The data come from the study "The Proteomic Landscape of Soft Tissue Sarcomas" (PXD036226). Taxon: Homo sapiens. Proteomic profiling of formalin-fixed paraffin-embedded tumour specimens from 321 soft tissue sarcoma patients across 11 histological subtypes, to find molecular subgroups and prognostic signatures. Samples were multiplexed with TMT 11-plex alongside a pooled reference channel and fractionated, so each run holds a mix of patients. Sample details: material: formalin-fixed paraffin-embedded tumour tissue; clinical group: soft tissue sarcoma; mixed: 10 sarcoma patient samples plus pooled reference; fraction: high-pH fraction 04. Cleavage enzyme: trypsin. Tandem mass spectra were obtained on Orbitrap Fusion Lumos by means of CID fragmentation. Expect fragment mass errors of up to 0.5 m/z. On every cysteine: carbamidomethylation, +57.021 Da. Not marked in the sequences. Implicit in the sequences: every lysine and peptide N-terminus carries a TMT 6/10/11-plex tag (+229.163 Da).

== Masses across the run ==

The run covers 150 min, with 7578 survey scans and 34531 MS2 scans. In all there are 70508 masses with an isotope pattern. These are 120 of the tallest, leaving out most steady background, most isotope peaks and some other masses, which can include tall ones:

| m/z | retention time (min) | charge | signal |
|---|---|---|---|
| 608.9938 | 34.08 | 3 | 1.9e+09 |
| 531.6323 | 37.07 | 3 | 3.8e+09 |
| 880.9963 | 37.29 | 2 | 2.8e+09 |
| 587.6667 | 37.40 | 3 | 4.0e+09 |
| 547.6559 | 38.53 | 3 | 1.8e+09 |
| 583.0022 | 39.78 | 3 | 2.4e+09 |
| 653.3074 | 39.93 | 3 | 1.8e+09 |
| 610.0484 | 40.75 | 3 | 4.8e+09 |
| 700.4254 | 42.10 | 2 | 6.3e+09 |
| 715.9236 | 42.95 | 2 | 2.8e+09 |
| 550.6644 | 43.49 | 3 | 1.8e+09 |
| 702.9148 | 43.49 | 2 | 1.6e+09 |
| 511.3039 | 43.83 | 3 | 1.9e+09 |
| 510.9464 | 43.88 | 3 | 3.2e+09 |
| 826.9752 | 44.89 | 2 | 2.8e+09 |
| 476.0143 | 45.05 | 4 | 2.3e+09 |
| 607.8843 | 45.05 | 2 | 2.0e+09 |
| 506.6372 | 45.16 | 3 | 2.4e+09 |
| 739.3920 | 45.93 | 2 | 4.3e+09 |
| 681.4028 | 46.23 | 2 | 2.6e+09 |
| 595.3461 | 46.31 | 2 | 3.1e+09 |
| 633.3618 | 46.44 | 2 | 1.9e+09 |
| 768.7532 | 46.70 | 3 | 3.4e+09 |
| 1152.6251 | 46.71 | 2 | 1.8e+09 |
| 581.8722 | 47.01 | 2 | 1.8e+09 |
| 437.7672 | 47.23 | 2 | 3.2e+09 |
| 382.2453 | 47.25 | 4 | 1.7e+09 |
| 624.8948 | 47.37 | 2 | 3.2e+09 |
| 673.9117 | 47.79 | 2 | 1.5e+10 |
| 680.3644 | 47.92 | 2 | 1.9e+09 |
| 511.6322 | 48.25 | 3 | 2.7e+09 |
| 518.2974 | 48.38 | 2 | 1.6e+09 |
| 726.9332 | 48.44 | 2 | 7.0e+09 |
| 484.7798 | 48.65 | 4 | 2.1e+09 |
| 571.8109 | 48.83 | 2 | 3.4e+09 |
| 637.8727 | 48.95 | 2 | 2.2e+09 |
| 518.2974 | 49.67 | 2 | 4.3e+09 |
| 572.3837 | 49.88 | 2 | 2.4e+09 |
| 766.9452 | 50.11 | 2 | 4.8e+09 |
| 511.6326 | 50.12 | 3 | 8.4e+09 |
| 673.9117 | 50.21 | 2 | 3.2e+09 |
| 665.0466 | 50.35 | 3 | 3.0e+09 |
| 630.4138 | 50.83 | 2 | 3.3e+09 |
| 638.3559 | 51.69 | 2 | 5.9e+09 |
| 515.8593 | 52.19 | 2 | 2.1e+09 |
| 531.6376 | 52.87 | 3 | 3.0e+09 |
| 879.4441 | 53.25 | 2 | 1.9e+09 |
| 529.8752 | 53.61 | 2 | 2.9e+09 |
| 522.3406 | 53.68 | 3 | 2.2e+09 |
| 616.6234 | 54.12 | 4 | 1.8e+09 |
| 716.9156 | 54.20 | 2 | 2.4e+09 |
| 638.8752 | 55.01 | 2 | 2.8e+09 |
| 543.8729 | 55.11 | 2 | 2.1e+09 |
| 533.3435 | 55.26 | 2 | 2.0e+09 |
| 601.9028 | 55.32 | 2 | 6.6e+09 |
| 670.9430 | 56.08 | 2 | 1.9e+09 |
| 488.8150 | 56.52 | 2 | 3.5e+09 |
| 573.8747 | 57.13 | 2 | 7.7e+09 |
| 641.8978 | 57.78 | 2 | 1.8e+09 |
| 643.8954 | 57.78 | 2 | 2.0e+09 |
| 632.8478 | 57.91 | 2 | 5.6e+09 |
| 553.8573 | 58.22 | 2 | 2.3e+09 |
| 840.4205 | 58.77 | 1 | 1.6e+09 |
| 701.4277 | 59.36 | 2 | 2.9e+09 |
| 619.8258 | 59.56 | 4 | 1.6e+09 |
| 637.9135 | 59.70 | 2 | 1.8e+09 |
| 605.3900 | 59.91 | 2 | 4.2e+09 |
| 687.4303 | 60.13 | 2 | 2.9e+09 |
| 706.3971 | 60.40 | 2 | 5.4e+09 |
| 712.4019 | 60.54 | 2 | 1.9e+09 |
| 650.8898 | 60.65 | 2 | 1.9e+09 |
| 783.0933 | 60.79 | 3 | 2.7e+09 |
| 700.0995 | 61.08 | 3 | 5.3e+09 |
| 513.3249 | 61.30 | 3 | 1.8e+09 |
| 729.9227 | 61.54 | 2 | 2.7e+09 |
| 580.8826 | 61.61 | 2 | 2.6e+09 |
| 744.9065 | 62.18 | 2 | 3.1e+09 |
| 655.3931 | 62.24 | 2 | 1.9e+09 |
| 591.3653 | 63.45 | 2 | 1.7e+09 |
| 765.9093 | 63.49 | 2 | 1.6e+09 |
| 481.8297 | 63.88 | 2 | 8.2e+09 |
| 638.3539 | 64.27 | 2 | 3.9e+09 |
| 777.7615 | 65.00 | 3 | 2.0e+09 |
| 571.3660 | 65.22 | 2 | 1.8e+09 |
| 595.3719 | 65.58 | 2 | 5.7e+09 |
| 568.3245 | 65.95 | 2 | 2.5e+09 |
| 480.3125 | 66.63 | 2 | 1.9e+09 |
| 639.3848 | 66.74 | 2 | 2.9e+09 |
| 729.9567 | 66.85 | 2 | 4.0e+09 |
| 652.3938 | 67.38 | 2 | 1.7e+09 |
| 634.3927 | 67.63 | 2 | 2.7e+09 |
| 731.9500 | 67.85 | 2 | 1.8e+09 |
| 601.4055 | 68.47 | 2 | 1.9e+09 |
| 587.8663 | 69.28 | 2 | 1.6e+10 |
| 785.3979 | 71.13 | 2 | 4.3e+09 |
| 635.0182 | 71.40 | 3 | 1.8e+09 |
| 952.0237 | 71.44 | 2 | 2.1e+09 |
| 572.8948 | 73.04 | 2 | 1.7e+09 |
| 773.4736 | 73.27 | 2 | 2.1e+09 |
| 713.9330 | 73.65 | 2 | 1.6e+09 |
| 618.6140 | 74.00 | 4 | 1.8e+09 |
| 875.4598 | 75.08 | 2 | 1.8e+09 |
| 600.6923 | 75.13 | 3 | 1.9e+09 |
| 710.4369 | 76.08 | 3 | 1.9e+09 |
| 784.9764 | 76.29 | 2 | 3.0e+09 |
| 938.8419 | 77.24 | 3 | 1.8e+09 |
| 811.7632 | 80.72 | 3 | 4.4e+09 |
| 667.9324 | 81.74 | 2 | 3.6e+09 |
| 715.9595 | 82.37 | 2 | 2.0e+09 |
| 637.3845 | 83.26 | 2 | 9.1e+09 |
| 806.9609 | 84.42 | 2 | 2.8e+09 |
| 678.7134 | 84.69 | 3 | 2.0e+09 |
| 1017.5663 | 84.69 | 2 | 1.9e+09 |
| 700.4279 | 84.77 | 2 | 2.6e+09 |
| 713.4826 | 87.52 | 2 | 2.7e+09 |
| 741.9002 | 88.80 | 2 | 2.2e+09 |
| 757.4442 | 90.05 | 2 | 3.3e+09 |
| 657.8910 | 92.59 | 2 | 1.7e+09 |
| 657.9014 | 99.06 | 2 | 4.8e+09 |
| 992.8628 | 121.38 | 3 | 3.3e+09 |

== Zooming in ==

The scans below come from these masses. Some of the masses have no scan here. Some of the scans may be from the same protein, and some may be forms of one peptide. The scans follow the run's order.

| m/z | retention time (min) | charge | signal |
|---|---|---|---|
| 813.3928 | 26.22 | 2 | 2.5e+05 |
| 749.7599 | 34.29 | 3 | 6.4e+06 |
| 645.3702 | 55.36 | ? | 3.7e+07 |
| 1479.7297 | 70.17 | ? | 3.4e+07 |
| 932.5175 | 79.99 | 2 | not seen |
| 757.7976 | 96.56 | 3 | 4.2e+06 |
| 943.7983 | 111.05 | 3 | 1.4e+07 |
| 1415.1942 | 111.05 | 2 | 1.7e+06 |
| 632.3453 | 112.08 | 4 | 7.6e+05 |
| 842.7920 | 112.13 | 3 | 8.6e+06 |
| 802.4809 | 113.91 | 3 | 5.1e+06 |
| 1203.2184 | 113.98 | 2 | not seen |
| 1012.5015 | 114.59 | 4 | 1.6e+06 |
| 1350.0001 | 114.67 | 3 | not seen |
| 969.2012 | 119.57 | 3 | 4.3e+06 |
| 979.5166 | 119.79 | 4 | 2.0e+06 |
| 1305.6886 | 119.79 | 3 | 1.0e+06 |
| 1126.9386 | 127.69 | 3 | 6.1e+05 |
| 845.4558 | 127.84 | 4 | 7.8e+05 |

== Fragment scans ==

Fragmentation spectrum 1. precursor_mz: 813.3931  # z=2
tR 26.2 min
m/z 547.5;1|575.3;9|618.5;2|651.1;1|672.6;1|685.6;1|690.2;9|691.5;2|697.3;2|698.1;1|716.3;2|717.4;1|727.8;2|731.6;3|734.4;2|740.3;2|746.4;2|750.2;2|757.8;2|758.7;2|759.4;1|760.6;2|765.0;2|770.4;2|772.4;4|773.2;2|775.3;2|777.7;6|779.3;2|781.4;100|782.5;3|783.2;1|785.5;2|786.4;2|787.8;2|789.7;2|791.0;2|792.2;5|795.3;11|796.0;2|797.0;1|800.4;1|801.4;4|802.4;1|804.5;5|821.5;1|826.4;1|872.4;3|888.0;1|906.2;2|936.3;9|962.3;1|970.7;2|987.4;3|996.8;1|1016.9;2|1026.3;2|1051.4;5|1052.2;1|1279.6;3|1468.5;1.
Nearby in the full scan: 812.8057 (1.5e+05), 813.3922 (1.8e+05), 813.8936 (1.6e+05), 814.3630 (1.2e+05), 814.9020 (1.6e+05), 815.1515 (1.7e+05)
Ions assigned: y_5 = 575.3, y_6 = 690.2, b_6 = 936.3, b_7 = 1051.4, b_9 = 1279.6
Best match: TM(ox)QNTN(deam)DVETAR, about even, 50%

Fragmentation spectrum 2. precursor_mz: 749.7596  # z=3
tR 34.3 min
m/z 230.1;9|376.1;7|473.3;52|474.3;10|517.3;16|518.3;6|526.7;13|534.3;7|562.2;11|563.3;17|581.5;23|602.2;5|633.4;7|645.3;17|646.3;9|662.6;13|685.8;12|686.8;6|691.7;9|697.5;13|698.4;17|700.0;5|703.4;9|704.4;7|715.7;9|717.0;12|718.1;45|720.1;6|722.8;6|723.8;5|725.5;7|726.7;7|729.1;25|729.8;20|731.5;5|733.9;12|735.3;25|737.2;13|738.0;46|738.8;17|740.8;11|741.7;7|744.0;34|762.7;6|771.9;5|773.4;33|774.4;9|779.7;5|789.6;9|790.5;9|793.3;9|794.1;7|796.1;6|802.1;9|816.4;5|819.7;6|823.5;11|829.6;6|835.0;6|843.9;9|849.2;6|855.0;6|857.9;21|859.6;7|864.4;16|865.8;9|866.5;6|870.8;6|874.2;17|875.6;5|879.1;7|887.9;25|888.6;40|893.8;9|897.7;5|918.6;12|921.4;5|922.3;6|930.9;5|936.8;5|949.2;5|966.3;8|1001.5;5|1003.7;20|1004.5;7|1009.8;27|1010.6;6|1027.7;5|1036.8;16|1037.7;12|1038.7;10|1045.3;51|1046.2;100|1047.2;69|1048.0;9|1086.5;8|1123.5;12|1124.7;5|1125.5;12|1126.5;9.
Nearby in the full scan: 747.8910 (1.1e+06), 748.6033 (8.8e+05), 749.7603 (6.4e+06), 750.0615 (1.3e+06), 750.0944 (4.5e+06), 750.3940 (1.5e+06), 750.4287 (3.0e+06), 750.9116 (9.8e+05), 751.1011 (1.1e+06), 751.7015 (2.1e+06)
Ions assigned: none made
Best match: no confident match

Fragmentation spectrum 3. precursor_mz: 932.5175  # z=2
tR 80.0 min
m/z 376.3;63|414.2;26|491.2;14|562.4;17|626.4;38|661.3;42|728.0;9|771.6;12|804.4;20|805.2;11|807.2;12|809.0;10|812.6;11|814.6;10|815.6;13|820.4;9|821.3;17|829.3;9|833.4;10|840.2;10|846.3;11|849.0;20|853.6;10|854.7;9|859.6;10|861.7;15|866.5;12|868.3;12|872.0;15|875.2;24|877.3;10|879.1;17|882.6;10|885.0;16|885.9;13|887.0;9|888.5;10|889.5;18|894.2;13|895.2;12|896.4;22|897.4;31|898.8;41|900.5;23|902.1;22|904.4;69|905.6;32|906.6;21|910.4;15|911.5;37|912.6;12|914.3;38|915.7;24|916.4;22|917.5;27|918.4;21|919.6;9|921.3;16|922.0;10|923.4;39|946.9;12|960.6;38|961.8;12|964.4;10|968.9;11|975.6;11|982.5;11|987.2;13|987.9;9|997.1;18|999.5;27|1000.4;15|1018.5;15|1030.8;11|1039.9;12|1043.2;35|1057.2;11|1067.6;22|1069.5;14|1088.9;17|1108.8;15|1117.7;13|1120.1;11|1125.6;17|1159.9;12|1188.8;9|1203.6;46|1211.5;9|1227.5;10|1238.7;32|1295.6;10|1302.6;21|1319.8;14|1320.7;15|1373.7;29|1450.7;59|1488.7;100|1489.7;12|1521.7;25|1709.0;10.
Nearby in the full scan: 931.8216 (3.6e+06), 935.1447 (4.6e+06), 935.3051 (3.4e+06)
Ions assigned: b_12 = 1488.7, b_6 = 904.4, y_1 = 376.3, y_11 = 1450.7, b_9 = 1203.6, y_4 = 661.3, parent-H2O 2+ = 923.4, y_7 = 960.6, b_4 = 626.4, y_9 = 1238.7, b_11 = 1373.7, b_2 = 414.2, y_12 = 1521.7, b_10 = 1302.6, y_6 = 889.5, y_3 = 562.4, y_2 = 491.2, b_12 iso1 = 1489.7, b_7 = 975.6
Best match: LAPDYDALDVAN(deam)K, almost certain, 99%

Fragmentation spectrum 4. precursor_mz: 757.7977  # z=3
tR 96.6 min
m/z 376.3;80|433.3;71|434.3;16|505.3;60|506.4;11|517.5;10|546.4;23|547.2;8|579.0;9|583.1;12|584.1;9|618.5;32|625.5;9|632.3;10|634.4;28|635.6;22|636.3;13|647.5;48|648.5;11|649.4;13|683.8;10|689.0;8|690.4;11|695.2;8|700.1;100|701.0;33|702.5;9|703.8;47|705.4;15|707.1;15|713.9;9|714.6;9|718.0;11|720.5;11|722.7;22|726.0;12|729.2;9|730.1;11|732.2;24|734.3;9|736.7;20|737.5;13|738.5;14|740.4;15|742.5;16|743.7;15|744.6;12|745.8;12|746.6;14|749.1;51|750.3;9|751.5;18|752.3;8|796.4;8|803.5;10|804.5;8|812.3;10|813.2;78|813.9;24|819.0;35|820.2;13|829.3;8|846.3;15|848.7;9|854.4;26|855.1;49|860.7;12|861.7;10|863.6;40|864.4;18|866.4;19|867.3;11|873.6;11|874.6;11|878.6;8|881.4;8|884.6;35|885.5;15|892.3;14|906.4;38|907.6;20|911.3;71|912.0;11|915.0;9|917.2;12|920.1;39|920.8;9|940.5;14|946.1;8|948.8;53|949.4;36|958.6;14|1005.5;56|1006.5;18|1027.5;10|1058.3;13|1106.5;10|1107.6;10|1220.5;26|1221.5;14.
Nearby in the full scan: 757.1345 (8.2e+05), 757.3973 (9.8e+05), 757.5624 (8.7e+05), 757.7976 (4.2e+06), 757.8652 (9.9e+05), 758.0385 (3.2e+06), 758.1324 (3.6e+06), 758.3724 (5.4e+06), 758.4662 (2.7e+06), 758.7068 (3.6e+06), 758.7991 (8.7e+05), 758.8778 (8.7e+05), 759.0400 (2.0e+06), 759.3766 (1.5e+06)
Ions assigned: b_8 2+ = 700.1, y_1 = 376.3, b_10 2+ = 813.2, b_12-H2O 2+ = 911.3, y_2 = 433.3, b_13 2+ or b_4 = 948.8, y_4 = 647.5, b_11 2+ = 863.6, b_12 2+ = 920.1, b_7 2+ = 618.5, y_3 = 546.4, y_2 iso1 = 434.3, b_6 2+ = 583.1, y_6 = 873.6, y_4 iso1 = 648.5, b_2 = 702.5, y_3 iso1 = 547.2
Best match: KDFVSEAYLITLGK, about even, 50%; alternatively KDFVSEAYLLTLGK, about even, 50%
The sequence fits with Ile and with Leu.

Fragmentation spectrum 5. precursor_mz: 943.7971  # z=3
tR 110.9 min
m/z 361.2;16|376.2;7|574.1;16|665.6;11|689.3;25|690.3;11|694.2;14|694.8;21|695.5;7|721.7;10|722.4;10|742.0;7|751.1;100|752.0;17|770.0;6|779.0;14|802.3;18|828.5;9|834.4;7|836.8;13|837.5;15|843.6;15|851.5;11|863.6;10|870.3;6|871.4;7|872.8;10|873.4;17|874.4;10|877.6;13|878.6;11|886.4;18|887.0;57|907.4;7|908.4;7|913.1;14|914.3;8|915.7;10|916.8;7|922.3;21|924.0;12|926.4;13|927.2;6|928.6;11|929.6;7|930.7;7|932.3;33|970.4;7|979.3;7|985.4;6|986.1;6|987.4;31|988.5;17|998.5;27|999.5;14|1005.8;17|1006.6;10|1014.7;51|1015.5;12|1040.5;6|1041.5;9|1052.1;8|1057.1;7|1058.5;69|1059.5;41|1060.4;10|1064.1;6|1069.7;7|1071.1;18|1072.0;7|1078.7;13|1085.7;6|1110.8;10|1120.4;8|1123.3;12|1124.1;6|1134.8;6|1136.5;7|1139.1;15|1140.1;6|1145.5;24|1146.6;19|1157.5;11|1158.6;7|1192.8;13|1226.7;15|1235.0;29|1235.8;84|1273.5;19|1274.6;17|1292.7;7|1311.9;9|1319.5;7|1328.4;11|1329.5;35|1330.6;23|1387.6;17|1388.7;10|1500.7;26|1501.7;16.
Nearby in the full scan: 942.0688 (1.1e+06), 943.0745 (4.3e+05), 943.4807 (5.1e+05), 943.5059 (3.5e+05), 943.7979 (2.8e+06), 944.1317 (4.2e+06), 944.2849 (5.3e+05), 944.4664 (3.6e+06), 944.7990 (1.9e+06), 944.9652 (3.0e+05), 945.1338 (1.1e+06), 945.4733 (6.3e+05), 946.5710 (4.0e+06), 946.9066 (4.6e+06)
Ions assigned: b_10 2+ = 751.1, y_10 = 1058.5, b_16 2+ = 1014.7, y_10 iso1 = 1059.5, y_13 = 1329.5, y_9 = 987.4, b_20 2+ or y_22-H2O 2+ = 1235.0, b_6 = 998.5, b_10 = 1500.7, y_6 = 689.3, b_7 = 1145.5, y_13 iso1 = 1330.6, b_7 iso1 = 1146.6, b_8 = 1273.5, y_7 = 802.3, b_13 2+ = 886.4, b_17 2+ = 1071.1, y_9 iso1 = 988.5, b_8 iso1 = 1274.6, y_8 = 873.4, b_9 = 1387.6, y_5 = 574.1, b_10 iso1 = 1501.7, y_3 = 361.2, b_6 iso1 = 999.5, b_14-H2O 2+ = 913.1, y_15 2+ = 779.0, b_13-H2O 2+ = 877.6, b_12 2+ = 836.8, b_5 = 851.5, b_22 2+ = 1328.4, y_6 iso1 = 690.3, y_13 2+ = 665.6, y_11 = 1157.5, y_8 iso1 = 874.4, b_9 iso1 = 1388.7, y_10-NH3 = 1041.5, y_17-H2O 2+ = 907.4, b_21 2+ = 1292.7, y_11 iso1 = 1158.6, y_15-H2O 2+ = 770.0, y_10-H2O = 1040.5
Best match: IYDDDFFQNLDGVANALDNVDAR, almost certain, 99%

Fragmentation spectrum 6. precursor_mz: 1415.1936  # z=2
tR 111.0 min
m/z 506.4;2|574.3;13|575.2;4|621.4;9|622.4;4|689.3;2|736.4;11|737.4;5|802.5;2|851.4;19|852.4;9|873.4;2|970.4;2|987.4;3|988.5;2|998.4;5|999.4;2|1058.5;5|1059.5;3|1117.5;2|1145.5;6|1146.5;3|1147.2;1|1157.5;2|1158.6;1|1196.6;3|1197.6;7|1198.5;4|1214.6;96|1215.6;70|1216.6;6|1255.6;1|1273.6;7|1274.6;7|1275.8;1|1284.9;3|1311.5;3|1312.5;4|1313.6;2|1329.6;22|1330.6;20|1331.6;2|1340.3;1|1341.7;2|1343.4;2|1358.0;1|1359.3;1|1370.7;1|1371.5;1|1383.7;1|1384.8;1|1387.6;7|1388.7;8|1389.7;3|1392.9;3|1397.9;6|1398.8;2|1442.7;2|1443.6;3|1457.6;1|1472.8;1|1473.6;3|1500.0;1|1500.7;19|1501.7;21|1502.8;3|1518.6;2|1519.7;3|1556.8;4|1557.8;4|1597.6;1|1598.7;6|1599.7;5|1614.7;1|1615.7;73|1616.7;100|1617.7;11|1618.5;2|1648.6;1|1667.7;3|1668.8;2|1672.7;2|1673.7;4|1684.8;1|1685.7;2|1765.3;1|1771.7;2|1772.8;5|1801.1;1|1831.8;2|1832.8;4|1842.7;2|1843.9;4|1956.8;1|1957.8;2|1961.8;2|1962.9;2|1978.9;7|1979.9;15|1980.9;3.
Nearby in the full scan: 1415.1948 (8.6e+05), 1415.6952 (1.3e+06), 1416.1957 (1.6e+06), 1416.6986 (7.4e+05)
The same neutral mass as scan 5, at another charge and at about the same time. Recurring here: that scan's b_9, b_10, y_5, y_6, y_8, y_9, y_10 and y_13.
Ions assigned: y_12 = 1214.6, b_11 = 1615.7, y_12 iso1 = 1215.6, y_13 = 1329.6, b_10 iso1 = 1501.7, y_13 iso1 = 1330.6, b_5 = 851.4, b_10 = 1500.7, y_5 = 574.3, b_4 = 736.4, b_3 = 621.4, b_5 iso1 = 852.4, y_12-NH3 = 1197.6, b_8 = 1273.6, y_18 = 1978.9, b_9 = 1387.6, b_7 = 1145.5, b_11-NH3 = 1598.7, b_6 = 998.4, b_11-NH3 iso1 = 1599.7, y_10 = 1058.5, b_4 iso1 = 737.4, y_15 iso1 = 1557.8, b_3 iso1 = 622.4, y_5 iso1 = 575.2, y_15 = 1556.8, y_13-NH3 = 1312.5, y_12-NH3 iso1 = 1198.5, y_12-H2O = 1196.6, b_7 iso1 = 1146.5, y_16-NH3 = 1667.7, y_10 iso1 = 1059.5, y_13-H2O = 1311.5, y_9 = 987.4, y_6 = 689.3, y_17 = 1831.8, y_14 = 1442.7, y_8 = 873.4, b_6 iso1 = 999.4, y_13-NH3 iso1 = 1313.6, y_16-NH3 iso1 = 1668.8
Best match: IYDDDFFQNLDGVANALDNVDAR, almost certain, 99%

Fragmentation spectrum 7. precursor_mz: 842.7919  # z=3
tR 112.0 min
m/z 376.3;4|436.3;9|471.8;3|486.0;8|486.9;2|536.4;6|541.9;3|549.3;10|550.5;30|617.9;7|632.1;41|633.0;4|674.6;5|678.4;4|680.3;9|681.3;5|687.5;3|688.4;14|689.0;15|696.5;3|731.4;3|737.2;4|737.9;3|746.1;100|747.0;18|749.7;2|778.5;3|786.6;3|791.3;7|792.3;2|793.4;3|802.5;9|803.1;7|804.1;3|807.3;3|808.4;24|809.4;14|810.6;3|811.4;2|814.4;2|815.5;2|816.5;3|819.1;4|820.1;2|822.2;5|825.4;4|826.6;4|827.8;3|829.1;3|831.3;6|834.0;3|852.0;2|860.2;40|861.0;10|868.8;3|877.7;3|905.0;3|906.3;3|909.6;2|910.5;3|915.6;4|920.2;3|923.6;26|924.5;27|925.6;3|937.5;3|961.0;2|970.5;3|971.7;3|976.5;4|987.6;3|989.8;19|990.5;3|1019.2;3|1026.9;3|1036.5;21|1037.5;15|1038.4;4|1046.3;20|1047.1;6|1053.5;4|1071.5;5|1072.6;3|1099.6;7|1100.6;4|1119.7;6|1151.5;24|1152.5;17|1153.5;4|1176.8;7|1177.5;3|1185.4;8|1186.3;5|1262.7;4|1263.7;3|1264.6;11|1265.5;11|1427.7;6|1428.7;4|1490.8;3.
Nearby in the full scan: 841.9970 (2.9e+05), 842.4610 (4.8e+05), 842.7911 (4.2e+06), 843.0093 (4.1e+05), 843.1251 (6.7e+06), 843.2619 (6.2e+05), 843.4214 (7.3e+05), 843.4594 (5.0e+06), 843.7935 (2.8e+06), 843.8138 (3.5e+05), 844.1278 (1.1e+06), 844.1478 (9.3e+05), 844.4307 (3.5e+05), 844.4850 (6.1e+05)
Ions assigned: b_10 2+ = 746.1, b_8 2+ = 632.1, b_12 2+ = 860.2, b_7 2+ = 550.5, y_7 = 923.6, y_9 = 1151.5, y_6 = 808.4, y_8 = 1036.5, b_15 2+ = 1046.3, b_14 2+ = 989.8, y_9 iso1 = 1152.5, y_8 iso1 = 1037.5, y_6 iso1 = 809.4, b_9 2+ = 688.4, y_10 = 1264.6, y_10 iso1 = 1265.5, y_4 = 549.3, y_5 = 680.3, y_3 = 436.3, b_11 2+ = 802.5, b_6 2+ = 486.0, b_7 = 1099.6, y_11 = 1427.7, b_16 2+ = 1119.7, y_5 iso1 = 681.3, y_11 iso1 = 1428.7, b_8 = 1262.7, b_4-NH3 = 678.4, b_7 iso1 = 1100.6, b_6 = 970.5, b_8 iso1 = 1263.7, b_10 = 1490.8
Best match: RPVLFQEYLDIDQMIFNR, almost certain, 99%

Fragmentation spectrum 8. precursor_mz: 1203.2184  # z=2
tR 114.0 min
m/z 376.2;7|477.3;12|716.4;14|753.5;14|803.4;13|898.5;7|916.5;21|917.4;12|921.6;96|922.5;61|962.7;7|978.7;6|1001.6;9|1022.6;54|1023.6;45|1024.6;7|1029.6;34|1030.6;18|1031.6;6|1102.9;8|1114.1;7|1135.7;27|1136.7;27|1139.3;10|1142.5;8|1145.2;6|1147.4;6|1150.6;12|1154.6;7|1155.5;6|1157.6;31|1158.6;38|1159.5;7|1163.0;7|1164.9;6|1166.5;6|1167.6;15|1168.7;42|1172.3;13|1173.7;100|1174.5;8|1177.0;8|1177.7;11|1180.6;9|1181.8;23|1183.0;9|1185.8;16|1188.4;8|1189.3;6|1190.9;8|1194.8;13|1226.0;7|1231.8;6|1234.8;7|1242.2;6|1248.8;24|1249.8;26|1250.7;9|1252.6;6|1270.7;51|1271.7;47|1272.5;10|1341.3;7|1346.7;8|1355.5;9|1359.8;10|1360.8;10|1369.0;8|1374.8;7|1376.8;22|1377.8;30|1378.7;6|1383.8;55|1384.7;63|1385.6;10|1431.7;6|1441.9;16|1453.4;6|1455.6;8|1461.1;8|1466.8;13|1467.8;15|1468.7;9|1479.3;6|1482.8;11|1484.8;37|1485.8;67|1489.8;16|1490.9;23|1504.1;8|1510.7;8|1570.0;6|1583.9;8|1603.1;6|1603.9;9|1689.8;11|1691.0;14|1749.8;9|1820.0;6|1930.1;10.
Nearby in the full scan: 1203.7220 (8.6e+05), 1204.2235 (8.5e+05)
Ions assigned: y_6 = 921.6, y_6 iso1 = 922.5, b_10 = 1383.8, y_7 = 1022.6, b_9 = 1270.7, b_9 iso1 = 1271.7, y_7 iso1 = 1023.6, b_11 = 1484.8, b_7 = 1029.6, b_8 = 1157.6, y_8 = 1135.7, y_9 = 1248.8, y_10 = 1376.8, b_6 = 916.5, b_7 iso1 = 1030.6, y_11 = 1489.8, b_11-NH3 = 1467.8, y_4 = 753.5, b_4 = 716.4, b_11-H2O = 1466.8, b_5 = 803.4, y_2 = 477.3, b_6 iso1 = 917.4, y_10-NH3 iso1 = 1360.8, y_10-NH3 = 1359.8, b_11-NH3 iso1 = 1468.7, a_7 = 1001.6, b_6-H2O = 898.5, y_1 = 376.2, y_12 = 1603.1, b_9-H2O = 1252.6, y_9-NH3 = 1231.8
Best match: QQTESLLQLLTPAYITK, almost certain, 99%

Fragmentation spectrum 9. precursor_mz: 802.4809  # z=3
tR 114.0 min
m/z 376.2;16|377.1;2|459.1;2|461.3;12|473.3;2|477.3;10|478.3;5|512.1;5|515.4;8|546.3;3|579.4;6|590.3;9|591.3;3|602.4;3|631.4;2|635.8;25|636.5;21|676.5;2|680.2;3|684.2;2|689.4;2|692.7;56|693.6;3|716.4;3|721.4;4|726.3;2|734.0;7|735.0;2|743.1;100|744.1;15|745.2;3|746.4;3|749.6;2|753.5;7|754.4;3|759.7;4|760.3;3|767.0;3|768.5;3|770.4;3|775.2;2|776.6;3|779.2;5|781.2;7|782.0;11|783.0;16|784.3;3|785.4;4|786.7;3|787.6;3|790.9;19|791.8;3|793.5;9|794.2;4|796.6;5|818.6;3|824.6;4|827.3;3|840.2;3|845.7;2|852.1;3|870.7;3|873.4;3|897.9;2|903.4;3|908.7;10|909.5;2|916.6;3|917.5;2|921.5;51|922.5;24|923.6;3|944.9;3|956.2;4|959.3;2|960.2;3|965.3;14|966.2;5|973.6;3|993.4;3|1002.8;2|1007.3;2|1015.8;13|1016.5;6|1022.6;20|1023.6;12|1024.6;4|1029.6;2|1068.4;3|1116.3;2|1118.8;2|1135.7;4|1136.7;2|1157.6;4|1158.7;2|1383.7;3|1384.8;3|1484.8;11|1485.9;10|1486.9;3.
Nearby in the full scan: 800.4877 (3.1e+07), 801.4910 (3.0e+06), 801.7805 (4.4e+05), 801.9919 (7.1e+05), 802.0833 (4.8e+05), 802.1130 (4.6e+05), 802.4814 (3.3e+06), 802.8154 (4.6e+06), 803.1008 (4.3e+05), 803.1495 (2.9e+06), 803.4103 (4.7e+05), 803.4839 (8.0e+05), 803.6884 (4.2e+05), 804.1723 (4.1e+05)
Same neutral mass as scan 8, at another charge and at about the same time. Recurring here: that scan's b_10, b_11, y_1, y_2, y_4, y_6, y_7 and y_8.
Ions assigned: b_11 2+ = 743.1, b_10 2+ = 692.7, y_6 = 921.5, b_9 2+ = 635.8, y_6 iso1 = 922.5, y_7 = 1022.6, y_1 = 376.2, b_15 2+ = 965.3, b_16 2+ or y_16-H2O 2+ = 1015.8, y_6 2+ = 461.3, y_7 iso1 = 1023.6, b_11 = 1484.8, y_2 = 477.3, b_11 iso1 = 1485.9, b_14 2+ = 908.7, y_3 = 590.3, b_7 2+ = 515.4, y_4 = 753.5, y_8 = 1135.7, b_5-H2O = 785.4, b_8 = 1157.6, y_5 = 824.6, b_4 = 716.4, y_4 iso1 = 754.4, b_10 = 1383.7, y_3 iso1 = 591.3, b_6 = 916.6, y_8 iso1 = 1136.7, b_8 iso1 = 1158.7, y_1 iso1 = 377.1, b_7 = 1029.6
Best match: QQTESLLQLLTPAYITK, almost certain, 99%

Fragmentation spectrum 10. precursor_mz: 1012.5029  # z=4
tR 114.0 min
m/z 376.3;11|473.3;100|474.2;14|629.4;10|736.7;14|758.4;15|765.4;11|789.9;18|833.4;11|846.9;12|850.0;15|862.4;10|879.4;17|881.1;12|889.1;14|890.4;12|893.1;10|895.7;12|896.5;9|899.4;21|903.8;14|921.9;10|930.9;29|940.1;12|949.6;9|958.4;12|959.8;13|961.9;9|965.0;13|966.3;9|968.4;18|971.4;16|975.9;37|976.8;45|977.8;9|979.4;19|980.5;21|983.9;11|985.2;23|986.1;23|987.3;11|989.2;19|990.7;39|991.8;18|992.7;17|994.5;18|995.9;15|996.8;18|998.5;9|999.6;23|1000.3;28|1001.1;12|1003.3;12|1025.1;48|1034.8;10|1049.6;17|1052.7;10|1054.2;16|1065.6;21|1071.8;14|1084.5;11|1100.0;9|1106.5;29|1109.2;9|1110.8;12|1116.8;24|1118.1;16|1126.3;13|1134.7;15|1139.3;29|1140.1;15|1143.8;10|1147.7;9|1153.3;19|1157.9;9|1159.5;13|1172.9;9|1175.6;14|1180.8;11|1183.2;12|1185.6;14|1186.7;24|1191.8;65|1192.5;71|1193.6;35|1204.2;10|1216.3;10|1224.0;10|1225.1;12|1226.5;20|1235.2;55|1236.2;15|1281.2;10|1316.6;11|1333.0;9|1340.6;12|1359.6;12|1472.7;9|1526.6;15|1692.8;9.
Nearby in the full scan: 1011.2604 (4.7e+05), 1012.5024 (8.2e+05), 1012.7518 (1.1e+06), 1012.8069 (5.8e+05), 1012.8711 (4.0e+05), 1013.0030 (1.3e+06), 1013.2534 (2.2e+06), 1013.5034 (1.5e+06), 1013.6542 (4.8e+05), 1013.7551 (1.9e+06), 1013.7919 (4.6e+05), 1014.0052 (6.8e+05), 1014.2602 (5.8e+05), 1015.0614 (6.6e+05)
Ions assigned: y_2 = 473.3, b_20 2+ = 1191.8, b_21 2+ = 1235.2, b_17 2+ = 1025.1, y_17 2+ = 1000.3, b_7 = 994.5, b_6 = 879.4, y_18 2+ = 1049.6, b_19 2+ = 1118.1, y_20 2+ = 1134.7, y_2 iso1 = 474.2, b_10 = 1359.6, y_1 = 376.3, y_4 = 629.4, b_11 = 1472.7, b_13 = 1692.8
Best match: QASSIYDDSYLGYSVAVGEFSGDDTEDFVAGVPK, highly likely, 90%

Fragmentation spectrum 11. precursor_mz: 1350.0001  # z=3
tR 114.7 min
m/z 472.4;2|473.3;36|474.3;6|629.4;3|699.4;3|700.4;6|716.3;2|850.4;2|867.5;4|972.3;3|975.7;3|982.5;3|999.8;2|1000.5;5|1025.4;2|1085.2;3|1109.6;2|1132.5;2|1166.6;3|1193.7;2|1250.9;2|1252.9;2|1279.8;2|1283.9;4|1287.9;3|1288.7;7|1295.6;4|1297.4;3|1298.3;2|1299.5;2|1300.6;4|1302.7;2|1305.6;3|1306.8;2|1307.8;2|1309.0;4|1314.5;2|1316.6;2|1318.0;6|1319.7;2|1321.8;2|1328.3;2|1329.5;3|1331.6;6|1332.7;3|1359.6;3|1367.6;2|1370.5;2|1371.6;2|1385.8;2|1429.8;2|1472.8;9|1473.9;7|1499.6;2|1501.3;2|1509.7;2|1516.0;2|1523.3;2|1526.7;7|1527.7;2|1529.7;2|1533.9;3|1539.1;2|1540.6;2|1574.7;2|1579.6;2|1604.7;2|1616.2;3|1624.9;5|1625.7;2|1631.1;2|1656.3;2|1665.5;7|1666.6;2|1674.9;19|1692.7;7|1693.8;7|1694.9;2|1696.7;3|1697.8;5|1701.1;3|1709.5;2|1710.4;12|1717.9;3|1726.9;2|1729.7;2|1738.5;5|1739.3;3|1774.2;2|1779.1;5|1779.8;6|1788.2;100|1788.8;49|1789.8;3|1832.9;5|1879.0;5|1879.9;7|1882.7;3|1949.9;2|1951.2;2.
Ions assigned: b_32 2+ = 1788.2, y_2 = 473.3, b_11 = 1472.8, b_13 = 1692.7, b_13 iso1 = 1693.8, b_11 iso1 = 1473.9, y_5 = 700.4, b_14 = 1779.8, y_2 iso1 = 474.3, b_15 = 1879.0, b_28 2+ = 1624.9, b_5-NH3 = 699.4, y_19 2+ = 1085.2, y_4 = 629.4, b_10 = 1359.6, b_16 = 1949.9, b_8 = 1109.6
Best match: QASSIYDDSYLGYSVAVGEFSGDDTEDFVAGVPK picked at isotope +1, highly likely, 90%

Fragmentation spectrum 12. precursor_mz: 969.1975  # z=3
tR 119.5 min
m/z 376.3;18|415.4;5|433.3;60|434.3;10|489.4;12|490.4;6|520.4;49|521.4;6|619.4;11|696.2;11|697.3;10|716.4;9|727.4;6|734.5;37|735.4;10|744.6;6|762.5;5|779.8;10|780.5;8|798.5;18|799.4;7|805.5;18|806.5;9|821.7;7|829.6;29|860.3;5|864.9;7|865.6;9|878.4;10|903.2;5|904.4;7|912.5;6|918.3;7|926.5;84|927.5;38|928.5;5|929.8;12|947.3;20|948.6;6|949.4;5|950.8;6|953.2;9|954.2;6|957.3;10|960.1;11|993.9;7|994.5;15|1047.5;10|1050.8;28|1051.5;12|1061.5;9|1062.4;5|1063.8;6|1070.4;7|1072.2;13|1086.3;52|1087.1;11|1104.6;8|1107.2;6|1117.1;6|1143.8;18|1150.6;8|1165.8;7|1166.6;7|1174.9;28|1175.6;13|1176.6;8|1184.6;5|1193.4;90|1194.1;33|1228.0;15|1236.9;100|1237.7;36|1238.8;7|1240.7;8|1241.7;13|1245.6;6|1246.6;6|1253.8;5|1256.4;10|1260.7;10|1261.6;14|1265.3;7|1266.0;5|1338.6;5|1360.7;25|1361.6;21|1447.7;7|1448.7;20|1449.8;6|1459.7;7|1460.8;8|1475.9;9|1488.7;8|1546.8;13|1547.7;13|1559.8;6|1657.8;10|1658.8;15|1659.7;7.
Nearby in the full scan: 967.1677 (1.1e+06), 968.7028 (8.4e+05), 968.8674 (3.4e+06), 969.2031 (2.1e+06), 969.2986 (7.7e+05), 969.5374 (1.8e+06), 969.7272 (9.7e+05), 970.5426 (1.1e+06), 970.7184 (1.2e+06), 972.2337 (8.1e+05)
Ions assigned: b_22 2+ = 1236.9, b_21 2+ = 1193.4, y_2 = 433.3, b_19 2+ = 1086.3, y_3 = 520.4, y_5 = 734.5, y_6 = 805.5, b_6 = 798.5, y_1 = 376.3, b_17 2+ = 994.5, b_14 = 1658.8, y_4 = 619.4, y_2 iso1 = 434.3, y_5 iso1 = 735.4, y_8 = 1047.5, y_6 iso1 = 806.5, b_15 2+ = 865.6, y_5-H2O = 716.4, b_13 2+ or b_6-H2O = 780.5, b_12 = 1488.7, b_14 iso1 = 1659.7, b_6 iso1 = 799.4, y_3 iso1 = 521.4, b_13 = 1559.8, b_5 = 727.4
Best match: SPELAAQ(deam)PSTYLAVAEELADVSGK, more likely than not, 80%; alternatively SPELAAQPSTYLAVAEELADVSGK picked at isotope +1, less likely, 10%
The extra dalton could be deamidation or an isotope peak.

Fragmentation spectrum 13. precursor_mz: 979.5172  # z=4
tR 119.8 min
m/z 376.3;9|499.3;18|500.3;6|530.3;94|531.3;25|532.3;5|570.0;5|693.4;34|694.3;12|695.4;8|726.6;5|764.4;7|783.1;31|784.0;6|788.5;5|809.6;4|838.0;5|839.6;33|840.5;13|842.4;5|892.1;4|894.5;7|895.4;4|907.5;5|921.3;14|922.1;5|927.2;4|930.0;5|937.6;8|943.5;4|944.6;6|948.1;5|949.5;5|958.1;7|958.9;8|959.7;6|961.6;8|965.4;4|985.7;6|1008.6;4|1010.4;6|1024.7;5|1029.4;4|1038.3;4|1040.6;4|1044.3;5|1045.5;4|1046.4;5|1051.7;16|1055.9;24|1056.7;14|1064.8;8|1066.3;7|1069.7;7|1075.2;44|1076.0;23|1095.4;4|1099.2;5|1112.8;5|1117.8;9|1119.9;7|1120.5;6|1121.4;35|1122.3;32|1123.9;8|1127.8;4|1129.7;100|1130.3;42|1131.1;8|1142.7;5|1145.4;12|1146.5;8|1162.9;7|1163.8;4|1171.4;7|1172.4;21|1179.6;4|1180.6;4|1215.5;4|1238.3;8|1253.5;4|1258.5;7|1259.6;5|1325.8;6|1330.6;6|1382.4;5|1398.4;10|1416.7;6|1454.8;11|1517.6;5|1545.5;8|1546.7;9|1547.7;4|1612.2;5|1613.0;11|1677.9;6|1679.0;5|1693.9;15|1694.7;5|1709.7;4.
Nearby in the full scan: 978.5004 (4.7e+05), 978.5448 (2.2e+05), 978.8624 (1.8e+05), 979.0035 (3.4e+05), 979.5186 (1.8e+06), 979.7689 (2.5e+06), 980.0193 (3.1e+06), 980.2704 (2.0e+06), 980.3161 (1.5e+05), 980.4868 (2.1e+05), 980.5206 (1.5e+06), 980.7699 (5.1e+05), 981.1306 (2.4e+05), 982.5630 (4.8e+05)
Ions assigned: y_3 = 530.3, b_19 2+ = 1121.4, y_4 = 693.4, b_14 2+ = 839.6, b_13 2+ = 783.1, y_3 iso1 = 531.3, b_3 = 499.3, b_8 = 1051.7, b_15 2+ = 921.3, y_4 iso1 = 694.3, y_1 = 376.3, b_7 = 937.6, y_5 = 764.4, b_14 = 1677.9, b_16 2+ = 985.7, b_3 iso1 = 500.3, b_14 iso1 = 1679.0, y_7 = 1008.6
Best match: GLVPVLENSQGQLIYESAITCEYLDEAYPGK, almost certain, 99%

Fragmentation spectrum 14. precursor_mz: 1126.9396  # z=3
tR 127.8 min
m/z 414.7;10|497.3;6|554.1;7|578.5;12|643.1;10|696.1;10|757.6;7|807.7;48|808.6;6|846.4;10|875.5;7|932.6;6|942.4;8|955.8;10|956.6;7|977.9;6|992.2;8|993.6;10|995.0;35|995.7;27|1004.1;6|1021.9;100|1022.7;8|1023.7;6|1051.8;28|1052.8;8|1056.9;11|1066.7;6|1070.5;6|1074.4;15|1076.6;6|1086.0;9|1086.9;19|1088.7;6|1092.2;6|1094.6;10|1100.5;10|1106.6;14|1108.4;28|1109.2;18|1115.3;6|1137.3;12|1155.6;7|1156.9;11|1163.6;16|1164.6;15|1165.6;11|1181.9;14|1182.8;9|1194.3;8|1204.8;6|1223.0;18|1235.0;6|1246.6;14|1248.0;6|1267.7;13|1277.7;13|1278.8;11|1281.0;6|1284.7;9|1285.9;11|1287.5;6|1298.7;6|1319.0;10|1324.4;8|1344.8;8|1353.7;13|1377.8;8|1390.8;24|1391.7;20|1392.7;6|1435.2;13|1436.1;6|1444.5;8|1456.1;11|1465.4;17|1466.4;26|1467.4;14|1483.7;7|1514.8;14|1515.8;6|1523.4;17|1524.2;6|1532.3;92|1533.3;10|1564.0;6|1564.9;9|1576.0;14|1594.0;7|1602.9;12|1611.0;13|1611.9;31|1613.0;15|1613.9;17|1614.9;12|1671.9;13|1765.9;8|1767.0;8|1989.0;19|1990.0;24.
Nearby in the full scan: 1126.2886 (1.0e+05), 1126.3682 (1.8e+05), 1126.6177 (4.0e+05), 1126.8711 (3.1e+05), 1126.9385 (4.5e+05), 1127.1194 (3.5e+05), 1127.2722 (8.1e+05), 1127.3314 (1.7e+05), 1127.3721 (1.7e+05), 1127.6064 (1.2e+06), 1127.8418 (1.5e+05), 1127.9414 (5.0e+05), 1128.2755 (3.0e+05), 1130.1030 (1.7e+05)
Ions assigned: y_24 3+ = 1021.9, y_24 2+ = 1532.3, y_11 2+ = 807.7, y_14 2+ = 995.0, y_15 2+ = 1051.8, y_14 iso1 = 1990.0, b_11 = 1390.8, b_11 iso1 = 1391.7, y_14 = 1989.0, y_11 = 1613.9, b_9 = 1163.6, b_9 iso1 = 1164.6, b_8 = 1106.6, y_10 = 1514.8, y_22 2+ = 1435.2, b_10 = 1277.7, y_17 2+ = 1137.3, b_24 2+ = 1602.9, y_11 iso1 = 1614.9, y_7 2+ = 578.5, b_10 iso1 = 1278.8, b_22 2+ = 1456.1, b_6 = 846.4, b_7 = 993.6, y_8 2+ = 643.1, y_8 = 1284.7, b_14 iso1 = 1767.0, b_14 = 1765.9, y_7 = 1155.6, b_24-H2O 2+ = 1594.0, y_23 2+ = 1483.7, y_10 iso1 = 1515.8, b_7 2+ = 497.3, b_8-H2O = 1088.7
Best match: SPPYTAFLGNLPYDVTEESIKEFFR, almost certain, 99%

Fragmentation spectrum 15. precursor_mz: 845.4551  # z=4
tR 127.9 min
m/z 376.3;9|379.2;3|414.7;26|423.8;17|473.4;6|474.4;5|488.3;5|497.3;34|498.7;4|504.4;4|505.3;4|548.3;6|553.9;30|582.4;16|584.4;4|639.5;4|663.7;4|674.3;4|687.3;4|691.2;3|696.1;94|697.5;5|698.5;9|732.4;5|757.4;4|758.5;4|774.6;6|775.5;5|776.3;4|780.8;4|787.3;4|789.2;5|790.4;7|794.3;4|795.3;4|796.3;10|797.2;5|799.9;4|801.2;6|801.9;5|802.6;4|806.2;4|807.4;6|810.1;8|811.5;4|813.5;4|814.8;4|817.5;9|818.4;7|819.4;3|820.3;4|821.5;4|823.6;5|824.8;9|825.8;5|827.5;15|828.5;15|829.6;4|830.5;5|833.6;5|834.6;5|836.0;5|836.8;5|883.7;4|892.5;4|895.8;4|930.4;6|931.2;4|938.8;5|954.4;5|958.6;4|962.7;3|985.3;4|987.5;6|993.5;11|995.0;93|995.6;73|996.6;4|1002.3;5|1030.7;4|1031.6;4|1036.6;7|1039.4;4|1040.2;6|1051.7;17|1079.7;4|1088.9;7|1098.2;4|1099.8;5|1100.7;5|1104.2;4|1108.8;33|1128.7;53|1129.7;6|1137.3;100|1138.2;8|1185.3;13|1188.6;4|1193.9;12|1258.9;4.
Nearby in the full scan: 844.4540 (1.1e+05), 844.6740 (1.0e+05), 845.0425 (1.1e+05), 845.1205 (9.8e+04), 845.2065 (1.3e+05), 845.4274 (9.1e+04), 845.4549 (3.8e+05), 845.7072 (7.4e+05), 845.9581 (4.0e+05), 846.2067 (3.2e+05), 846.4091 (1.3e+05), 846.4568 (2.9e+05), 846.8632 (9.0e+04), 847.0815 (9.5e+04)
The same neutral mass as scan 14, in a different charge state and at about the same time. The peaks in common include scan 14's b_7, b_7 2+, y_14 2+, y_15 2+ and y_17 2+.
Ions assigned: y_17 2+ = 1137.3, y_14 2+ = 995.0, b_7 2+ = 497.3, y_16 2+ = 1108.8, b_8 2+ = 553.9, y_15 2+ = 1051.7, b_6 2+ = 423.8, b_9 2+ = 582.4, y_18 2+ = 1193.9, b_7 = 993.5, y_18 3+ = 796.3, b_4 = 674.3
Best match: SPPYTAFLGNLPYDVTEESIKEFFR, highly likely, 90%

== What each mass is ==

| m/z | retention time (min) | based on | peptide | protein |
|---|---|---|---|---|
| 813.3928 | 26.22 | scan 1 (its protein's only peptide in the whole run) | TM(ox)QNTN(deam)DVETAR (only a guess) | CTNNB1, if the peptide is right (rests on one peptide) |
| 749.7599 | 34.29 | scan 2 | unknown | - |
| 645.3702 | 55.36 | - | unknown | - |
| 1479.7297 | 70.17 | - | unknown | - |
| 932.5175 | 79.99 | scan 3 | LAPDYDALDVAN(deam)K | RPL23A |
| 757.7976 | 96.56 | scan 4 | KDFVSEAYLITLGK (I or L uncertain) | CYFIP1 (or a close relative) |
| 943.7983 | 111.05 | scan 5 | IYDDDFFQNLDGVANALDNVDAR | UBA1 |
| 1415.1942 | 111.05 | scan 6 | IYDDDFFQNLDGVANALDNVDAR | UBA1 |
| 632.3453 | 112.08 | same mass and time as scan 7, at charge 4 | RPVLFQEYLDIDQMIFNR | AOC3 |
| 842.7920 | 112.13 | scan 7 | RPVLFQEYLDIDQMIFNR | AOC3 |
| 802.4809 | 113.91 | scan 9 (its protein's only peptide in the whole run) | QQTESLLQLLTPAYITK | SENP8 (rests on one peptide) |
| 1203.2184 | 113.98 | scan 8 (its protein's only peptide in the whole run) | QQTESLLQLLTPAYITK | SENP8 (rests on one peptide) |
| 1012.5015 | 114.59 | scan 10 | QASSIYDDSYLGYSVAVGEFSGDDTEDFVAGVPK | ITGA5 |
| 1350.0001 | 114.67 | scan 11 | QASSIYDDSYLGYSVAVGEFSGDDTEDFVAGVPK picked at isotope +1 | ITGA5 |
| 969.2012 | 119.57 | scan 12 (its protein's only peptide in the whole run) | SPELAAQ(deam)PSTYLAVAEELADVSGK (uncertain) | RDH13 (rests on one peptide) |
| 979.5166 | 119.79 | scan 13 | GLVPVLENSQGQLIYESAITCEYLDEAYPGK | GSTO1 |
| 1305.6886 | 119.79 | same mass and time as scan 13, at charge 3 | GLVPVLENSQGQLIYESAITCEYLDEAYPGK | GSTO1 |
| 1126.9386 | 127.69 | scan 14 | SPPYTAFLGNLPYDVTEESIKEFFR | EIF4B |
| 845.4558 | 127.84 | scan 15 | SPPYTAFLGNLPYDVTEESIKEFFR | EIF4B |